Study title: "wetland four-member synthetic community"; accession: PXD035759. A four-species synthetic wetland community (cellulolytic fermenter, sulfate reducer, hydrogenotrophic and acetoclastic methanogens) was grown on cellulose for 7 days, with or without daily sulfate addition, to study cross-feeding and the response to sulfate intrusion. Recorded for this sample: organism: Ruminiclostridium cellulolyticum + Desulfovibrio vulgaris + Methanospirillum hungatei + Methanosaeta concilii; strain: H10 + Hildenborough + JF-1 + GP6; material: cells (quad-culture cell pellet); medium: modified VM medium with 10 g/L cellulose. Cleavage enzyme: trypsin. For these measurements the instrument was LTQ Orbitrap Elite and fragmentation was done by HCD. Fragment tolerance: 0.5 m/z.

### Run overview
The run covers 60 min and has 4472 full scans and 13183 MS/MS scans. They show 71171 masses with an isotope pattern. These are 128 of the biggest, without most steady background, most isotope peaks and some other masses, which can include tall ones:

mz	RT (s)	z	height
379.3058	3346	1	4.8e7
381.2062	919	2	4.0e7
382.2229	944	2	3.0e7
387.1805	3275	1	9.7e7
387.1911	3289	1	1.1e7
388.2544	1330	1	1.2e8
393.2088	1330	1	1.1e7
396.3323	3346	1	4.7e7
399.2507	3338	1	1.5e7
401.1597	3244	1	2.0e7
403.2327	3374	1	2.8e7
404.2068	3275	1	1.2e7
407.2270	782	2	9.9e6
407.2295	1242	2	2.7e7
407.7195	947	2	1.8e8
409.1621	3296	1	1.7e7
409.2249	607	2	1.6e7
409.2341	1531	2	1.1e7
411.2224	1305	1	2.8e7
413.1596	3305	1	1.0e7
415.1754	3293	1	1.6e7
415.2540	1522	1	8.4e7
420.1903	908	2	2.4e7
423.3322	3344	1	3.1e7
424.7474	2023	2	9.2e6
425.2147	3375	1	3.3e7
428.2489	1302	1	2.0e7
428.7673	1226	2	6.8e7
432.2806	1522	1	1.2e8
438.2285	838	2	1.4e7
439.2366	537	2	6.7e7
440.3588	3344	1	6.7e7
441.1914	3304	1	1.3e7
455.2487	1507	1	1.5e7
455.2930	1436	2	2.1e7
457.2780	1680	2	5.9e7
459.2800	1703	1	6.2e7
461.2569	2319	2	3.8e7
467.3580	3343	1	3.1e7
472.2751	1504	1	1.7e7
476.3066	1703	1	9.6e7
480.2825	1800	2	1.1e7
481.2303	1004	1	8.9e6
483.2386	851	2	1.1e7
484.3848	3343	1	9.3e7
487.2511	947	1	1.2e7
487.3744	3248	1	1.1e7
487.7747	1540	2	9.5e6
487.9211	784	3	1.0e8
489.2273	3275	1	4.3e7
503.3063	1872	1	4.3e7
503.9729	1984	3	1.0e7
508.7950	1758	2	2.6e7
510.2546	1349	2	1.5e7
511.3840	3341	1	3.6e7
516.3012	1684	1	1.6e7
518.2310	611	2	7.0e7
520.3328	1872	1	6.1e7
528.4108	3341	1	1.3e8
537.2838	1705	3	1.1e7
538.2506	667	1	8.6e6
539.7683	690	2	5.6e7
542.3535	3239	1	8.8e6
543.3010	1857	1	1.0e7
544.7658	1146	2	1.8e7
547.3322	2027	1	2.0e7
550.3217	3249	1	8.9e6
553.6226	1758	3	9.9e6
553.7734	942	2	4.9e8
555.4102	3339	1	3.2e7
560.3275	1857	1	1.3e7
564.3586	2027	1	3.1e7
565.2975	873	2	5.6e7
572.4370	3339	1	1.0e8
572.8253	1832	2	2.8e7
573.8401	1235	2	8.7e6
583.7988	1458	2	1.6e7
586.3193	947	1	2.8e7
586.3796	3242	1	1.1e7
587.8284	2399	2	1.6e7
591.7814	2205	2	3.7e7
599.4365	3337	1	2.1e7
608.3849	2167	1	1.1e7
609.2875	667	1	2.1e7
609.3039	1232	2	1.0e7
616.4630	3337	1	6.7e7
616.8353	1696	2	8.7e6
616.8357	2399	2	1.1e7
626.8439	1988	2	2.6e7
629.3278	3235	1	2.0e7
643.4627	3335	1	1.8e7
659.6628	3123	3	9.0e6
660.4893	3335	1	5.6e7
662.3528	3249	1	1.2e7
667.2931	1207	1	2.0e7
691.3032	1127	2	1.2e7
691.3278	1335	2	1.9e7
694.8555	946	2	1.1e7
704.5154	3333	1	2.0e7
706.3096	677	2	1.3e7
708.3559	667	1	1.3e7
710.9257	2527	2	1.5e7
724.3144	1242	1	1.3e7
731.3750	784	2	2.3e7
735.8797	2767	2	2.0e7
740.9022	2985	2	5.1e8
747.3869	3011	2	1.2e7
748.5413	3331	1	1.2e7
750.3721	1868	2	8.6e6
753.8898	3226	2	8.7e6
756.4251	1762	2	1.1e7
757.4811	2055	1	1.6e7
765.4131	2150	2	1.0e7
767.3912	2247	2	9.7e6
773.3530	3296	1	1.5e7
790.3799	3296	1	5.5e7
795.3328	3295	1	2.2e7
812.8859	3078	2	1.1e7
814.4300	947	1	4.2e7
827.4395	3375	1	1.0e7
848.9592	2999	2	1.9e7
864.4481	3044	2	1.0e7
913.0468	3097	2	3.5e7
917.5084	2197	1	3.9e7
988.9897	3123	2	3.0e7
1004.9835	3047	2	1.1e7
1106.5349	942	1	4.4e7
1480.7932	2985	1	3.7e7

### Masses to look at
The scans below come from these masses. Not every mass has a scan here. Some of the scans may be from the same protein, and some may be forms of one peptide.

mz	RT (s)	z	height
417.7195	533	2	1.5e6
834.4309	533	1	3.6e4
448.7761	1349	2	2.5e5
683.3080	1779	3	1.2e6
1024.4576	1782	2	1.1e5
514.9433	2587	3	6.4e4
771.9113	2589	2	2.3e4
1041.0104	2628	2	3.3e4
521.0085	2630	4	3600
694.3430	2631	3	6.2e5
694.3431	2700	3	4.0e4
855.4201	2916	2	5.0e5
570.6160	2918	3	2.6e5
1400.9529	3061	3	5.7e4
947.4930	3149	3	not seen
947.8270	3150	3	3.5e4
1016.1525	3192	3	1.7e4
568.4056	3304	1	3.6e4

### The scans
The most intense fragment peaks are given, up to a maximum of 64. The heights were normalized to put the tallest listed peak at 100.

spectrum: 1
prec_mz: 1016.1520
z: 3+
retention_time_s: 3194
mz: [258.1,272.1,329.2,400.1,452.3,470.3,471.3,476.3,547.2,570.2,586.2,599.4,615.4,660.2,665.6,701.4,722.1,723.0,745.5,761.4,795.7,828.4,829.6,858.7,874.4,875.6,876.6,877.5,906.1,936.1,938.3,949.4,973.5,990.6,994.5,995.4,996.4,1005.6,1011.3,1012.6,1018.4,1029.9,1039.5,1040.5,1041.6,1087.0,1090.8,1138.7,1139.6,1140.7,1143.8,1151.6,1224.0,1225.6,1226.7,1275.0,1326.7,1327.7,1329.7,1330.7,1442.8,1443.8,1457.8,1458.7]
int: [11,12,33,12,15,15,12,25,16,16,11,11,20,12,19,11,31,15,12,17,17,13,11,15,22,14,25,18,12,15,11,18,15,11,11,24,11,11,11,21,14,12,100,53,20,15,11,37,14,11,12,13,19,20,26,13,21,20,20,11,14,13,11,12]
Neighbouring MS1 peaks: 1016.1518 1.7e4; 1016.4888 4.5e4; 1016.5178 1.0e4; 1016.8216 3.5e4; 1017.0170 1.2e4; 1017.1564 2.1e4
Explained peaks: b3 (258.1) | y2 (272.1) | y3 (329.2) | b5-H2O (452.3) | b5 (470.3) | y4 (476.3) | y5 (547.2) | b6-H2O (599.4) | b13++ (722.1) | b7 (745.5) | y7 (761.4) | b14++ (795.7) | b8 (874.4) | y8 (876.6) | y8 isotope (877.5) | y9 (1039.5) | y9 isotope (1040.5) | y19++ (1087.0) | y10 (1138.7) | y10 isotope (1139.6) | b20++ (1143.8) | y20++ (1151.6) | y11 (1225.6) | y12 (1326.7) | y12 isotope (1327.7) | b12 (1329.7) | b12 isotope (1330.7) | b13 (1442.8) | b13 isotope (1443.8) | y13 (1457.8) | y13 isotope (1458.7)
Candidate: SIGLVFQEPDDQLFMTSVYDDVAFGPR
Match confidence: very high
Next best: none
Protein: Cobalt ABC transporter, ATPase subunit (Ccel_1184, B8I041)

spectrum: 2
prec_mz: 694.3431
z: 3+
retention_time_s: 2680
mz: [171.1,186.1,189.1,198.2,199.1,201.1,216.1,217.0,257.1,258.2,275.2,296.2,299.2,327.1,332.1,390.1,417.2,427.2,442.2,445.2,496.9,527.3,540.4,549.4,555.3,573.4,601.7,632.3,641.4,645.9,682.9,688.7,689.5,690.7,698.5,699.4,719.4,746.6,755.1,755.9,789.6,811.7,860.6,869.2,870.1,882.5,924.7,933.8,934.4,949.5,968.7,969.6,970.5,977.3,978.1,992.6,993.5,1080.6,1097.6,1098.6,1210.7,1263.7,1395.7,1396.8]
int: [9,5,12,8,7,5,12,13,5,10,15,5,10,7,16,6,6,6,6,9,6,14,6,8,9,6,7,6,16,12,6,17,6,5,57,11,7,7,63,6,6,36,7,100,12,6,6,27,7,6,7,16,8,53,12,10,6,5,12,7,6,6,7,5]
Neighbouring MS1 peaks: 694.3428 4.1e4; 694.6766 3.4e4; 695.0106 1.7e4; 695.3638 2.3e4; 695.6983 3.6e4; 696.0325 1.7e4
Explained peaks: b3-H2O (198.2) | b3 (216.1) | y2-H2O (257.1) | y2-NH3 (258.2) | y2 (275.2) | b4-H2O (327.1) | y3 (390.1) | y9-H2O++ (540.4) | y9++ (549.4) | b6-H2O (555.3) | b6 (573.4) | y5 (632.3) | y11++ (641.4) | precursor-H2O+++ (688.7) | y12++ (698.5) | y6 (719.4) | y13++ (755.1) | y14++ (811.7) | y15++ (869.2) | y7 (882.5) | y16++ (933.8) | y8 (969.6) | y8 isotope (970.5) | y17++ (977.3) | y9-NH3 (1080.6) | y9 (1097.6) | y9 isotope (1098.6) | y10 (1210.7) | y11-H2O (1263.7) | y12 (1395.7) | y12 isotope (1396.8)
Candidate: GASEDLINALQSYSNKDQK
Match confidence: very high
Next best: none
Protein: Pyruvate:ferredoxin oxidoreductase (Ccel_1164, B8I021)

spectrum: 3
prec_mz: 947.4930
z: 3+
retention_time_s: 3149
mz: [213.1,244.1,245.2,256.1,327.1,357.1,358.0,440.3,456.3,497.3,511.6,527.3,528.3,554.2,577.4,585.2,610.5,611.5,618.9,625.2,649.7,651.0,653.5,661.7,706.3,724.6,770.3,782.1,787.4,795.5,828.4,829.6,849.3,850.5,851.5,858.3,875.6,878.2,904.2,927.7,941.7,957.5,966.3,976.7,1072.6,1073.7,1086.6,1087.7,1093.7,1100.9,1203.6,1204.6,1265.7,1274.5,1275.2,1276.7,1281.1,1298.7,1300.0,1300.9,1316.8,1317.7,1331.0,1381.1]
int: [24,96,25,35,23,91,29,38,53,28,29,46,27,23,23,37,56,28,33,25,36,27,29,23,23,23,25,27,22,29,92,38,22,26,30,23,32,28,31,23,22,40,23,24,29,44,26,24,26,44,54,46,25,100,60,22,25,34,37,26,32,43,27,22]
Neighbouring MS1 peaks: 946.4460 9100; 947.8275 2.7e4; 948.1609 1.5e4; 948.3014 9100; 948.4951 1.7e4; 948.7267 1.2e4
Explained peaks: y2 (244.1) | b3 (256.1) | b5 (440.3) | b7 (610.5) | b7 isotope (611.5) | b13++ (649.7) | b14++ or y13-H2O++ (706.3) | y8 (828.4) | y16++ (878.2) | precursor-H2O+++ (941.7) | y9 (957.5) | y10 (1072.6) | b11 (1086.6) | y11 (1203.6) | y11 isotope (1204.6) | b13 (1298.7) | y12 (1316.8)
Candidate: LAAIAAVISM[Oxidation]EPDILIMDEPTASLDPK
Match confidence: very high
Next best: none
Protein: Cobalt ABC transporter, ATPase subunit (Ccel_1184, B8I041)

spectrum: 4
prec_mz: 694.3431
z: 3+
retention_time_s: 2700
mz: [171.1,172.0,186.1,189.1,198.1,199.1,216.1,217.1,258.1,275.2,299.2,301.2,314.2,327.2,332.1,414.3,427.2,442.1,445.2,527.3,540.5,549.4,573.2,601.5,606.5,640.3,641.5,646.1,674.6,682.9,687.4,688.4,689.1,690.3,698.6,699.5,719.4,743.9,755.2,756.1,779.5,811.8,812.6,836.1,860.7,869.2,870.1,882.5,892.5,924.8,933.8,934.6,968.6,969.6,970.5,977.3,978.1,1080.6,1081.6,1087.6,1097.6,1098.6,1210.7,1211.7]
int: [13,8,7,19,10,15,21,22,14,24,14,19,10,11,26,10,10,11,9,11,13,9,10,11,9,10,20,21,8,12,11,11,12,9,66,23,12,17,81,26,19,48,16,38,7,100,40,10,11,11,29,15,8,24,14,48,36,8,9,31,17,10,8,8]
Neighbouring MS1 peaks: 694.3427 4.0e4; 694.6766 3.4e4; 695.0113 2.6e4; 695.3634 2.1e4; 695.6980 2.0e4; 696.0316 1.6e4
The same precursor as scan 2 and at about the same time. Recurring here: that scan's y10, y11++, y12++, y13++, y14++, y15++, y16++ and y17++.
Explained peaks: b3-H2O (198.1) | b3 (216.1) | y2-NH3 (258.1) | y2 (275.2) | b4-H2O (327.2) | b9-H2O++ (427.2) | b5-H2O or y7++ (442.1) | y9++ (549.4) | b6 (573.2) | y11++ (641.5) | y12++ (698.6) | y6 (719.4) | y13++ (755.2) | y14++ (811.8) | y15++ (869.2) | y7 (882.5) | y16++ (933.8) | y8 (969.6) | y8 isotope (970.5) | y17++ (977.3) | y9-NH3 (1080.6) | y9 (1097.6) | y9 isotope (1098.6) | y10 (1210.7)
Candidate: GASEDLINALQSYSNKDQK
Match confidence: very high
Next best: none
Protein: Pyruvate:ferredoxin oxidoreductase (Ccel_1164, B8I021)

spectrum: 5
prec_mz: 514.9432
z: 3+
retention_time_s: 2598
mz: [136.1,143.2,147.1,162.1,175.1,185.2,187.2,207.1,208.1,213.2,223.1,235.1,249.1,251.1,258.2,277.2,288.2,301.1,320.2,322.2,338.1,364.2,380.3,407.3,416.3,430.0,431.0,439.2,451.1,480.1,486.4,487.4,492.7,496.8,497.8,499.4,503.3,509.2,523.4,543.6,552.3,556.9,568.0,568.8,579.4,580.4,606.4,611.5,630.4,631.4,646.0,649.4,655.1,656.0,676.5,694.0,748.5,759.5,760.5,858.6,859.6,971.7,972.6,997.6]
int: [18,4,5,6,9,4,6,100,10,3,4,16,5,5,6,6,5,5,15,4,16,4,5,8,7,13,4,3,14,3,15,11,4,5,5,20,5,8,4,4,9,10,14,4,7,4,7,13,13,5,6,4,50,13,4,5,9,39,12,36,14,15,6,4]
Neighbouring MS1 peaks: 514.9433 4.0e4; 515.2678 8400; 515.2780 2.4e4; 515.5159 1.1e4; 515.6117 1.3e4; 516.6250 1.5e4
Explained peaks: Imm-Y (136.1) | y1 (175.1) | a2 (207.1) | b2 (235.1) | y4++ (258.2) | y2 (288.2) | b3 (322.2) | y6++ (380.3) | y3 (416.3) | y7++ (430.0) | y8++ (486.4) | precursor-H2O+++ (509.2) | y9++ (568.0) | y10++ (611.5) | y5 (630.4) | y5 isotope (631.4) | y11++ (655.1) | y6 (759.5) | y6 isotope (760.5) | y7 (858.6) | y7 isotope (859.6) | y8 (971.7) | y8 isotope (972.6)
Candidate: SFSSYLVEDVKIR
Match confidence: very high
Next best: none
Protein: Small ribosomal subunit protein uS3 (rpsC, B8I7Y5)

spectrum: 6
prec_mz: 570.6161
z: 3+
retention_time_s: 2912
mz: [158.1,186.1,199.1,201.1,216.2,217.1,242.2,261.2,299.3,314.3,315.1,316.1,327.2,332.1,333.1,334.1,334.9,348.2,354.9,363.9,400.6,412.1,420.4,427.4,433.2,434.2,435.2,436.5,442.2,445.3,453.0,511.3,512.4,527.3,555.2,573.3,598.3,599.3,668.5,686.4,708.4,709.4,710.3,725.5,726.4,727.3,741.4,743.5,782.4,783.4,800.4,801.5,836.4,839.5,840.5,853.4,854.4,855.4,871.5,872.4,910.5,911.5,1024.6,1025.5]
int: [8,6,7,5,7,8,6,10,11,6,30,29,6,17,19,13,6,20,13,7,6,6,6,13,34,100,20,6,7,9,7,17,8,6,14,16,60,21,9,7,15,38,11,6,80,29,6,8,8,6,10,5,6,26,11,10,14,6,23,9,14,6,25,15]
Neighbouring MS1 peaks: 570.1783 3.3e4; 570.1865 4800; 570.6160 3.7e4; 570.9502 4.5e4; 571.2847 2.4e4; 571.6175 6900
Compared with scan 2, this peptide measures about 371.18 Da lighter. Shared peaks include scan 2's b3 and b6. Moved by the same mass: that scan's y5 to 261.2 (y2 here), y6 to 348.2 (y3 here), y7 to 511.3 (y4 here), y8 to 598.3 (y5 here), y9 to 726.4 (y6 here).
Explained peaks: b3 (216.2) | y2 (261.2) | b4-H2O (327.2) | y3 (348.2) | y6++ (363.9) | y7++ (420.4) | b9-H2O++ (427.4) | b9++ (436.5) | b5-H2O (442.2) | y4 (511.3) | y4 isotope (512.4) | b6-H2O (555.2) | b6 (573.3) | y5 (598.3) | y5 isotope (599.3) | b7-H2O (668.5) | b7 (686.4) | y6-H2O (708.4) | y6-NH3 (709.4) | y6-NH3 isotope (710.3) | b14++ (725.5) | y6 (726.4) | y6 isotope (727.3) | b8 (800.4) | b8 isotope (801.5) | y7 (839.5) | y7 isotope (840.5) | b9-H2O (853.4) | b9 (871.5) | b9 isotope (872.4) | y8 (910.5) | y8 isotope (911.5) | y9 (1024.6) | y9 isotope (1025.5)
Candidate: GASEDLINALQSYSNK
Match confidence: very high
Next best: none
Protein: Pyruvate:ferredoxin oxidoreductase (Ccel_1164, B8I021)

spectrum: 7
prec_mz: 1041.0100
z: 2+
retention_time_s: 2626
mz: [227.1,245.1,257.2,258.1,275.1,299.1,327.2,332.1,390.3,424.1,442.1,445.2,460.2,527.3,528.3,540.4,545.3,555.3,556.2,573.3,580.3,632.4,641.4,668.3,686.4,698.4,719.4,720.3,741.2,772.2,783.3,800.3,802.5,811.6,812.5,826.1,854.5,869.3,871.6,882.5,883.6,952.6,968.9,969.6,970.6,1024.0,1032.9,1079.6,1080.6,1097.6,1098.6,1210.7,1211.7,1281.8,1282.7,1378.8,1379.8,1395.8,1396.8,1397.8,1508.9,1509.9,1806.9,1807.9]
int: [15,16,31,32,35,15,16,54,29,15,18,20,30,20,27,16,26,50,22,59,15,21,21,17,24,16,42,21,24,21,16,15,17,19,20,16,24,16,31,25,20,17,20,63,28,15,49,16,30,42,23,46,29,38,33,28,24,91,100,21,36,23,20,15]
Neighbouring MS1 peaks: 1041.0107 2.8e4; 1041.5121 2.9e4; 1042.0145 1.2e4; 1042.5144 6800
Same neutral mass as scan 2, at another charge. The peaks in common include that scan's y8, y9, y10, y11++, y12, y12++, y14++ and y15++.
Explained peaks: y2-H2O (257.2) | y2 (275.1) | b4-H2O (327.2) | y3 (390.3) | b5-H2O (442.1) | b5 (460.2) | y9-H2O++ (540.4) | a6 (545.3) | b6-H2O (555.3) | b6-H2O isotope (556.2) | b6 (573.3) | y5 (632.4) | y11++ (641.4) | b7-H2O (668.3) | b7 (686.4) | y12++ (698.4) | y6 (719.4) | y6 isotope (720.3) | b8-NH3 (783.3) | b8 (800.3) | y14-H2O++ (802.5) | y14++ (811.6) | b9-NH3 (854.5) | y15++ (869.3) | b9 (871.6) | y7 (882.5) | y8-NH3 (952.6) | y8 (969.6) | y8 isotope (970.6) | y9-H2O (1079.6) | y9-NH3 (1080.6) | y9 (1097.6) | y9 isotope (1098.6) | y10 (1210.7) | y10 isotope (1211.7) | y11 (1281.8) | y11 isotope (1282.7) | y12-NH3 (1378.8) | y12-NH3 isotope (1379.8) | y12 (1395.8) | y12 isotope (1396.8) | y13 (1508.9) | y13 isotope (1509.9) | b17 (1806.9) | b17 isotope (1807.9)
Candidate: GASEDLINALQSYSNKDQK
Match confidence: very high
Next best: none
Protein: Pyruvate:ferredoxin oxidoreductase (Ccel_1164, B8I021)

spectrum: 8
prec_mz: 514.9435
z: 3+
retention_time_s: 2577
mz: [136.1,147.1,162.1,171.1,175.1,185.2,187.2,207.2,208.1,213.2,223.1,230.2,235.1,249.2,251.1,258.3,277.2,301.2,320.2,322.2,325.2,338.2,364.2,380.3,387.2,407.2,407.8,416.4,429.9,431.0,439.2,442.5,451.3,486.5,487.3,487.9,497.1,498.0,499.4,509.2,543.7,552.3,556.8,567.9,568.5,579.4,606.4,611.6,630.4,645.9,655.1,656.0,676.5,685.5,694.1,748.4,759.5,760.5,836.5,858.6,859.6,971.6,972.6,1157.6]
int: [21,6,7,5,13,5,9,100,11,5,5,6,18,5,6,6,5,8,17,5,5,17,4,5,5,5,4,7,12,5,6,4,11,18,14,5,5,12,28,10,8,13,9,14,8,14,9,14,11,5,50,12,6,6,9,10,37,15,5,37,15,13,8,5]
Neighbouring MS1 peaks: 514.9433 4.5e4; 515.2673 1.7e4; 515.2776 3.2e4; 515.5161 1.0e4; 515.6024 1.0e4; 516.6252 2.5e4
The same precursor as scan 5 and at about the same time. The peaks in common include scan 5's y6++, y7, y7++, y8, y8++, y9++, y10++ and y11++.
Explained peaks: Imm-Y (136.1) | y1 (175.1) | a2 (207.2) | b2 (235.1) | y4++ (258.3) | b3 (322.2) | y6++ (380.3) | y3 (416.4) | y7++ (429.9) | y8++ (486.5) | precursor-H2O+++ (509.2) | y9++ (567.9) | y10++ (611.6) | y5 (630.4) | y11-H2O++ (645.9) | y11++ (655.1) | y6 (759.5) | y6 isotope (760.5) | y7 (858.6) | y7 isotope (859.6) | y8 (971.6) | y8 isotope (972.6)
Candidate: SFSSYLVEDVKIR
Match confidence: very high
Next best: none
Protein: Small ribosomal subunit protein uS3 (rpsC, B8I7Y5)

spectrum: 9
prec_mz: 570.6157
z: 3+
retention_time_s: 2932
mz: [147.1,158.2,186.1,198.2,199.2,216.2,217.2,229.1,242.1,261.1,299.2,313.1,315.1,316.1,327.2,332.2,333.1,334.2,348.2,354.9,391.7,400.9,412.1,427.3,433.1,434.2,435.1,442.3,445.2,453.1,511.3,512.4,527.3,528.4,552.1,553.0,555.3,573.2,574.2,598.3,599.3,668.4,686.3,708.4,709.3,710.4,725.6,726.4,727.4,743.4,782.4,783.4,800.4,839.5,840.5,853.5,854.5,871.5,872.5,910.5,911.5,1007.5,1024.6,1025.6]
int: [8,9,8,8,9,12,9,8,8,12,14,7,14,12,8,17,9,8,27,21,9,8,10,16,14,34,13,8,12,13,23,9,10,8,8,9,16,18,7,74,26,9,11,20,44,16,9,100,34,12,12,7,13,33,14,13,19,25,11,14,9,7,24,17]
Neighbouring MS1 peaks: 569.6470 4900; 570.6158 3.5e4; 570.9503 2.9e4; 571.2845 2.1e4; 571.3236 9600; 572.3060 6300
The same precursor as scan 6 and at about the same time. The peaks in common include that scan's y2, y3, y4, y5, y6, y7, y8 and y9.
Explained peaks: y1 (147.1) | b3-H2O (198.2) | b3 (216.2) | y2 (261.1) | b4-H2O (327.2) | y3 (348.2) | b8-H2O++ (391.7) | b8++ (400.9) | b9-H2O++ (427.3) | b5-H2O (442.3) | y4 (511.3) | y4 isotope (512.4) | b6-H2O (555.3) | b6 (573.2) | b6 isotope (574.2) | y5 (598.3) | y5 isotope (599.3) | b7 (686.3) | y6-H2O (708.4) | y6-NH3 (709.3) | y6-NH3 isotope (710.4) | b14++ (725.6) | y6 (726.4) | y6 isotope (727.4) | b8 (800.4) | y7 (839.5) | y7 isotope (840.5) | b9-H2O (853.5) | b9 (871.5) | b9 isotope (872.5) | y8 (910.5) | y8 isotope (911.5) | y9-NH3 (1007.5) | y9 (1024.6) | y9 isotope (1025.6)
Candidate: GASEDLINALQSYSNK
Match confidence: very high
Next best: none
Protein: Pyruvate:ferredoxin oxidoreductase (Ccel_1164, B8I021)

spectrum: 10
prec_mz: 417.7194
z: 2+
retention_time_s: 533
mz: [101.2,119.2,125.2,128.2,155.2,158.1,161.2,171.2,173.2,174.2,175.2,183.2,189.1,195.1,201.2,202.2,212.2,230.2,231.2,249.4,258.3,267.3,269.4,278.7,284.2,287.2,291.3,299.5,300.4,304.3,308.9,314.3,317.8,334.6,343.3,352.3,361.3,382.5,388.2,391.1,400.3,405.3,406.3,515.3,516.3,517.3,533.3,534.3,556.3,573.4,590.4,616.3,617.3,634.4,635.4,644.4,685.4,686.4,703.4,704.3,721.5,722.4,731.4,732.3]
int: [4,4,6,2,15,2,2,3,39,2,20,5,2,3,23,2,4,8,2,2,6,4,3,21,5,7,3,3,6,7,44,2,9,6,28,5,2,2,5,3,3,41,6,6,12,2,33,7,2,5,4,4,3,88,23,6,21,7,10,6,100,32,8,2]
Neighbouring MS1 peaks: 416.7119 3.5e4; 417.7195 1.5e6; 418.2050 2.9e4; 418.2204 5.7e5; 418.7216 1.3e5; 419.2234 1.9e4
Explained peaks: y1-NH3 (158.1) | a2 (173.2) | y1 (175.2) | b2-H2O (183.2) | b2 (201.2) | b3-H2O (284.2) | y2-NH3 (287.2) | y2 (304.3) | y5-H2O++ (308.9) | y5++ (317.8) | y3-NH3 (388.2) | y3 (405.3) | y3 isotope (406.3) | y4-H2O (515.3) | y4-NH3 (516.3) | y4-NH3 isotope (517.3) | y4 (533.3) | y4 isotope (534.3) | y5-H2O (616.3) | y5 (634.4) | y5 isotope (635.4) | y6-H2O (703.4) | y6 (721.5) | y6 isotope (722.4)
Candidate: LSTQTER
Match confidence: very high
Next best: none
Protein: Pyruvate:ferredoxin oxidoreductase (Ccel_1164, B8I021)

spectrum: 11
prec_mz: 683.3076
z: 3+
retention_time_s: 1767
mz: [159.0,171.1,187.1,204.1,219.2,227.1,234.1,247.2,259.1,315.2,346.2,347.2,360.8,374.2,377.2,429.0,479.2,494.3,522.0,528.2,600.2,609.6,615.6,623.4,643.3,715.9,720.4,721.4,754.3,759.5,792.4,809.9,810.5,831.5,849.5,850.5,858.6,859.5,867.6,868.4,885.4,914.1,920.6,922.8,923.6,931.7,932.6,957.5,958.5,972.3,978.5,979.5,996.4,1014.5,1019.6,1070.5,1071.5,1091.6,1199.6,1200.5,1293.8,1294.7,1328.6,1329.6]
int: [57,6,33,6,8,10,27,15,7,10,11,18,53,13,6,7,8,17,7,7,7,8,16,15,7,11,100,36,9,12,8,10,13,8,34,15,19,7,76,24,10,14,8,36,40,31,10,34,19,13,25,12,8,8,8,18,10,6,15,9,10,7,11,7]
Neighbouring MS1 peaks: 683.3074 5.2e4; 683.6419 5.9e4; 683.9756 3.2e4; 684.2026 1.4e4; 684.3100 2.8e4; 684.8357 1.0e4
Explained peaks: a2 (159.0) | b2 (187.1) | y2 (234.1) | b3 (315.2) | y3 (347.2) | y6++ (360.8) | b9++ (479.2) | y4 (494.3) | y5 (623.4) | y12++ (715.9) | y6 (720.4) | y6 isotope (721.4) | y13++ (759.5) | y14++ (809.9) | y7-H2O (831.5) | y7 (849.5) | y7 isotope (850.5) | y15-H2O++ (858.6) | y15++ (867.6) | y16++ (931.7) | b9 (957.5) | b9 isotope (958.5) | y8 (978.5) | y8 isotope (979.5) | b10 (1070.5) | b10 isotope (1071.5) | y9 (1091.6) | b11 (1199.6) | b11 isotope (1200.5) | y11 (1293.8) | y11 isotope (1294.7) | b12 (1328.6) | b12 isotope (1329.6)
Candidate: DAQDTSHSDIEEPEFISK
Match confidence: very high
Next best: none
Protein: Pyruvate:ferredoxin oxidoreductase (Ccel_1164, B8I021)

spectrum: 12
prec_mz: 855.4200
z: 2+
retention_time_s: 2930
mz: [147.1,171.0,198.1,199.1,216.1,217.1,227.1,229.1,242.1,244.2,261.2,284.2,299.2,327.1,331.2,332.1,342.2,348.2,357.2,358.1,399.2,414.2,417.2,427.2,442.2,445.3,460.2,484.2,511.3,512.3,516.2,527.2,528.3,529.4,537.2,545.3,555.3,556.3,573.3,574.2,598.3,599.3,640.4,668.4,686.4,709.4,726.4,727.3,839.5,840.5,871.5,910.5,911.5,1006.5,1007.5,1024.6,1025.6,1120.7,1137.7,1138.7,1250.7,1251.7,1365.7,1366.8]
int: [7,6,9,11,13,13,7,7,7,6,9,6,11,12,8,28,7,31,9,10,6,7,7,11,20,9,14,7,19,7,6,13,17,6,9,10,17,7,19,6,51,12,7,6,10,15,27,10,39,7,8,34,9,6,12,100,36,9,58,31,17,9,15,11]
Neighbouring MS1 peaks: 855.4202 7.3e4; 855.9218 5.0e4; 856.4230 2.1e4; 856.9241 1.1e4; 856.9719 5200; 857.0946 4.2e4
Same neutral mass as scan 9, in a different charge state and at about the same time. Shared peaks include scan 9's y2, y3, y4, y5, y6, y7, y8 and y9.
Explained peaks: y1 (147.1) | b3-H2O (198.1) | b3-NH3 (199.1) | b3 (216.1) | y2-NH3 (244.2) | y2 (261.2) | b4-H2O (327.1) | y3-NH3 (331.2) | y3 (348.2) | b5-H2O (442.2) | b5 (460.2) | y4 (511.3) | y4 isotope (512.3) | a6 (545.3) | b6-H2O (555.3) | b6 (573.3) | b6 isotope (574.2) | y5 (598.3) | y5 isotope (599.3) | b7-H2O (668.4) | b7 (686.4) | y6-NH3 (709.4) | y6 (726.4) | y6 isotope (727.3) | y7 (839.5) | y7 isotope (840.5) | b9 (871.5) | y8 (910.5) | y8 isotope (911.5) | y9-H2O (1006.5) | y9-NH3 (1007.5) | y9 (1024.6) | y9 isotope (1025.6) | y10-NH3 (1120.7) | y10 (1137.7) | y10 isotope (1138.7) | y11 (1250.7) | y11 isotope (1251.7) | y12 (1365.7) | y12 isotope (1366.8)
Candidate: GASEDLINALQSYSNK
Match confidence: very high
Next best: none
Protein: Pyruvate:ferredoxin oxidoreductase (Ccel_1164, B8I021)

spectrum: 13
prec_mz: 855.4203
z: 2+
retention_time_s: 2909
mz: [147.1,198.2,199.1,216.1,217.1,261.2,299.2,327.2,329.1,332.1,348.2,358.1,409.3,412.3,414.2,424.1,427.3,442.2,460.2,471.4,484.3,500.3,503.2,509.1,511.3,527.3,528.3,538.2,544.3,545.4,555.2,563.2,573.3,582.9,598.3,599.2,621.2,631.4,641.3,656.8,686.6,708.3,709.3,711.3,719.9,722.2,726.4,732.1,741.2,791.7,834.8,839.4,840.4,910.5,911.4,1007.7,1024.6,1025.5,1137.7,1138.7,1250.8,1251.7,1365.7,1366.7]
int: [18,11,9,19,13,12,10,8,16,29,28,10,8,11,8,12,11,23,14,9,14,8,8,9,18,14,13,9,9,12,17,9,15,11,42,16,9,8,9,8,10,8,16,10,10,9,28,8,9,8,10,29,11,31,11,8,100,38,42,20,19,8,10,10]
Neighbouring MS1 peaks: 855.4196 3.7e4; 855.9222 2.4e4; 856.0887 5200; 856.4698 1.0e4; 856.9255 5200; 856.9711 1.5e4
Same neutral mass as scan 6, in a different charge state and at about the same time. Recurring here: scan 6's y2, y3, y4, y5, y6, y7, y8 and y9.
Explained peaks: y1 (147.1) | b3-H2O (198.2) | b3 (216.1) | y2 (261.2) | b4-H2O (327.2) | y3 (348.2) | b5-H2O (442.2) | b5 (460.2) | y4 (511.3) | b6-H2O (555.2) | b6 (573.3) | y5 (598.3) | y5 isotope (599.2) | y6-NH3 (709.3) | y6 (726.4) | y7 (839.4) | y7 isotope (840.4) | y8 (910.5) | y8 isotope (911.4) | y9-NH3 (1007.7) | y9 (1024.6) | y9 isotope (1025.5) | y10 (1137.7) | y10 isotope (1138.7) | y11 (1250.8) | y11 isotope (1251.7) | y12 (1365.7) | y12 isotope (1366.7)
Candidate: GASEDLINALQSYSNK
Match confidence: very high
Next best: none
Protein: Pyruvate:ferredoxin oxidoreductase (Ccel_1164, B8I021)

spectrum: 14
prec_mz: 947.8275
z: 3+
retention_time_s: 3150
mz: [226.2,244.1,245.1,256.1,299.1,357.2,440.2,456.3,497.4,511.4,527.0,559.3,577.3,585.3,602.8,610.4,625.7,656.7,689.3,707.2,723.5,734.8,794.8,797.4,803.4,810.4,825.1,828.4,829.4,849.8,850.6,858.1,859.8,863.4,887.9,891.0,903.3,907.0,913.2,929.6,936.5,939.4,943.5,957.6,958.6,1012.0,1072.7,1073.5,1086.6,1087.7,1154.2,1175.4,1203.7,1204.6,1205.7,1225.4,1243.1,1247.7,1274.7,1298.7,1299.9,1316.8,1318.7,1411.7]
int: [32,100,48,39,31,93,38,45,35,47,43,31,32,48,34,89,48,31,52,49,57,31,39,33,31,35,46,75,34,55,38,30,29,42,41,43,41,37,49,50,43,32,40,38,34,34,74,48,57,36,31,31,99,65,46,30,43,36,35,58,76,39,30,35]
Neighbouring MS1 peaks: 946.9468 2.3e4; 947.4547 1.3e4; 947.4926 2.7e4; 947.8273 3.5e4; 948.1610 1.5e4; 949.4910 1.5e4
Explained peaks: y2-H2O (226.2) | y2 (244.1) | b3 (256.1) | b6 (511.4) | y5 (559.3) | b7 (610.4) | b8 (723.5) | y8 (828.4) | y8 isotope (829.4) | y9 or b10 (957.6) | y10 (1072.7) | y10 isotope (1073.5) | b11 (1086.6) | b11 isotope (1087.7) | y11 (1203.7) | y11 isotope (1204.6) | b13 (1298.7) | y12 (1316.8) | b14 (1411.7)
Candidate: LAAIAAVISM[Oxidation]EPDILIMDEPTASLDPK with an M+1 precursor
Match confidence: very high
Next best: none
Protein: Cobalt ABC transporter, ATPase subunit (Ccel_1184, B8I041)

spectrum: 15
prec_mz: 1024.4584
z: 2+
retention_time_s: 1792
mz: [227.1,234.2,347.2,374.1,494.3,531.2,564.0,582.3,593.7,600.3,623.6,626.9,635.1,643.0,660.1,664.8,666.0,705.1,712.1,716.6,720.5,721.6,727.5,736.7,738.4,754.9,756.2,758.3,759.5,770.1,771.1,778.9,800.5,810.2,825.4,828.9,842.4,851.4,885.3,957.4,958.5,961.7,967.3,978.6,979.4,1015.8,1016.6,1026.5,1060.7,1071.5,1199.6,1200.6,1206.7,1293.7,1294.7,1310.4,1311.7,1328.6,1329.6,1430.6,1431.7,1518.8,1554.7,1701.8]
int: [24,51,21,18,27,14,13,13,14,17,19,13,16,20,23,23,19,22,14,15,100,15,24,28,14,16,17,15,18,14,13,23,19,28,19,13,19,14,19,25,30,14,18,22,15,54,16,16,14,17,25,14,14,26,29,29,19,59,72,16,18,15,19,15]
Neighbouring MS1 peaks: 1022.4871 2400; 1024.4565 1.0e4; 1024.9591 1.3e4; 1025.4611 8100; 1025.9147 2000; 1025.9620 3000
The same neutral mass as scan 11, at another charge and at about the same time. The peaks in common include scan 11's y2, y3, y4, y6, y8, y11, y13++ and y14++.
Explained peaks: y2 (234.2) | y3 (347.2) | y4 (494.3) | b5 (531.2) | b6-H2O (600.3) | y6 (720.5) | y6 isotope (721.6) | a7 (727.5) | b7-NH3 (738.4) | y13++ (759.5) | y14++ (810.2) | b8-NH3 (825.4) | b8 (842.4) | b15++ (851.4) | b9 (957.4) | y17++ (967.3) | y8 (978.6) | y8 isotope (979.4) | precursor-H2O++ (1015.8) | b11 (1199.6) | b11 isotope (1200.6) | y10 (1206.7) | y11 (1293.7) | b12 (1328.6) | y12 (1430.6) | b14 (1554.7) | b15 (1701.8)
Candidate: DAQDTSHSDIEEPEFISK
Match confidence: very high
Next best: none
Protein: Pyruvate:ferredoxin oxidoreductase (Ccel_1164, B8I021)

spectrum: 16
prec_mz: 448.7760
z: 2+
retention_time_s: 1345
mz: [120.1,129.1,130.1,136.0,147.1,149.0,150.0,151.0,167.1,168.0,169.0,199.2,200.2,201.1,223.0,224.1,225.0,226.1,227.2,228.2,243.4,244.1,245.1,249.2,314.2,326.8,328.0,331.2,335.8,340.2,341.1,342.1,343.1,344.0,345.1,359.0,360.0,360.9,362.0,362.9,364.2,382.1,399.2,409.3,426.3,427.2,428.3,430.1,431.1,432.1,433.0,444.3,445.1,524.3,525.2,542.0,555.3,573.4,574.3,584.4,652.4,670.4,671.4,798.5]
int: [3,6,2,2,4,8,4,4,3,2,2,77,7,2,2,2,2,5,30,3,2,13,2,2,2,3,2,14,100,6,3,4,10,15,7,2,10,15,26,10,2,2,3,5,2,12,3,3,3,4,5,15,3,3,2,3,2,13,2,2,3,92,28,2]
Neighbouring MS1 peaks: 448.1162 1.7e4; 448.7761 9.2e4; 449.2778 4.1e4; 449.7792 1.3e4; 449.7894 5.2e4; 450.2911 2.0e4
Explained peaks: y1-H2O (129.1) | y1 (147.1) | a2 (199.2) | y2-H2O (226.1) | b2 (227.2) | y2 (244.1) | y3-NH3 (314.2) | y3 (331.2) | y6++ (335.8) | y4-H2O (426.3) | y4-NH3 (427.2) | y4-NH3 isotope (428.3) | y4 (444.3) | y4 isotope (445.1) | y5-H2O (555.3) | y5 (573.4) | y5 isotope (574.3) | y6-H2O (652.4) | y6 (670.4) | y6 isotope (671.4)
Candidate: IIPEISPK
Match confidence: very high
Next best: none
Protein: Phosphatidate cytidylyltransferase (Ccel_0448, B8I6D8)

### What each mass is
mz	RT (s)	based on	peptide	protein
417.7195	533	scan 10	LSTQTER	Pyruvate:ferredoxin oxidoreductase (B8I021)
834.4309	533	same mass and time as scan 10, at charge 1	LSTQTER	Pyruvate:ferredoxin oxidoreductase (B8I021)
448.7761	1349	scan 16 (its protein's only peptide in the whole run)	IIPEISPK	Phosphatidate cytidylyltransferase (B8I6D8) (rests on one peptide)
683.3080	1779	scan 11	DAQDTSHSDIEEPEFISK	Pyruvate:ferredoxin oxidoreductase (B8I021)
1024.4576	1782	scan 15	DAQDTSHSDIEEPEFISK	Pyruvate:ferredoxin oxidoreductase (B8I021)
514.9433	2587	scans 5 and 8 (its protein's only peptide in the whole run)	SFSSYLVEDVKIR	rpsC (rests on one peptide)
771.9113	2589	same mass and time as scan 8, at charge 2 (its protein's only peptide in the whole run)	SFSSYLVEDVKIR	rpsC (rests on one peptide)
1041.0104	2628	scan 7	GASEDLINALQSYSNKDQK	Pyruvate:ferredoxin oxidoreductase (B8I021)
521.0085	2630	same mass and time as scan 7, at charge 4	GASEDLINALQSYSNKDQK	Pyruvate:ferredoxin oxidoreductase (B8I021)
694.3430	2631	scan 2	GASEDLINALQSYSNKDQK	Pyruvate:ferredoxin oxidoreductase (B8I021)
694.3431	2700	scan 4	GASEDLINALQSYSNKDQK	Pyruvate:ferredoxin oxidoreductase (B8I021)
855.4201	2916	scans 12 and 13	GASEDLINALQSYSNK	Pyruvate:ferredoxin oxidoreductase (B8I021)
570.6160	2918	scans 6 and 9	GASEDLINALQSYSNK	Pyruvate:ferredoxin oxidoreductase (B8I021)
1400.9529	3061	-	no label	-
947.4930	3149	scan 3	LAAIAAVISM[Oxidation]EPDILIMDEPTASLDPK	Cobalt ABC transporter, ATPase subunit (B8I041)
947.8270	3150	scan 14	LAAIAAVISM[Oxidation]EPDILIMDEPTASLDPK with an M+1 precursor	Cobalt ABC transporter, ATPase subunit (B8I041)
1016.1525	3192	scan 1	SIGLVFQEPDDQLFMTSVYDDVAFGPR	Cobalt ABC transporter, ATPase subunit (B8I041)
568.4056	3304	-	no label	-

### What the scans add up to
- Scans 1, 3 and 14: 2 peptides of Cobalt ABC transporter, ATPase subunit (Ccel_1184, B8I041). These scans cover residues 81-107 and 147-173 of its 254 residues.
- Scans 2, 4, 6, 7, 9, 10, 11, 12, 13 and 15: 4 peptides of Pyruvate:ferredoxin oxidoreductase (Ccel_1164, B8I021). These scans cover residues 622-639, 767-773 and 926-944 of its 1176 residues.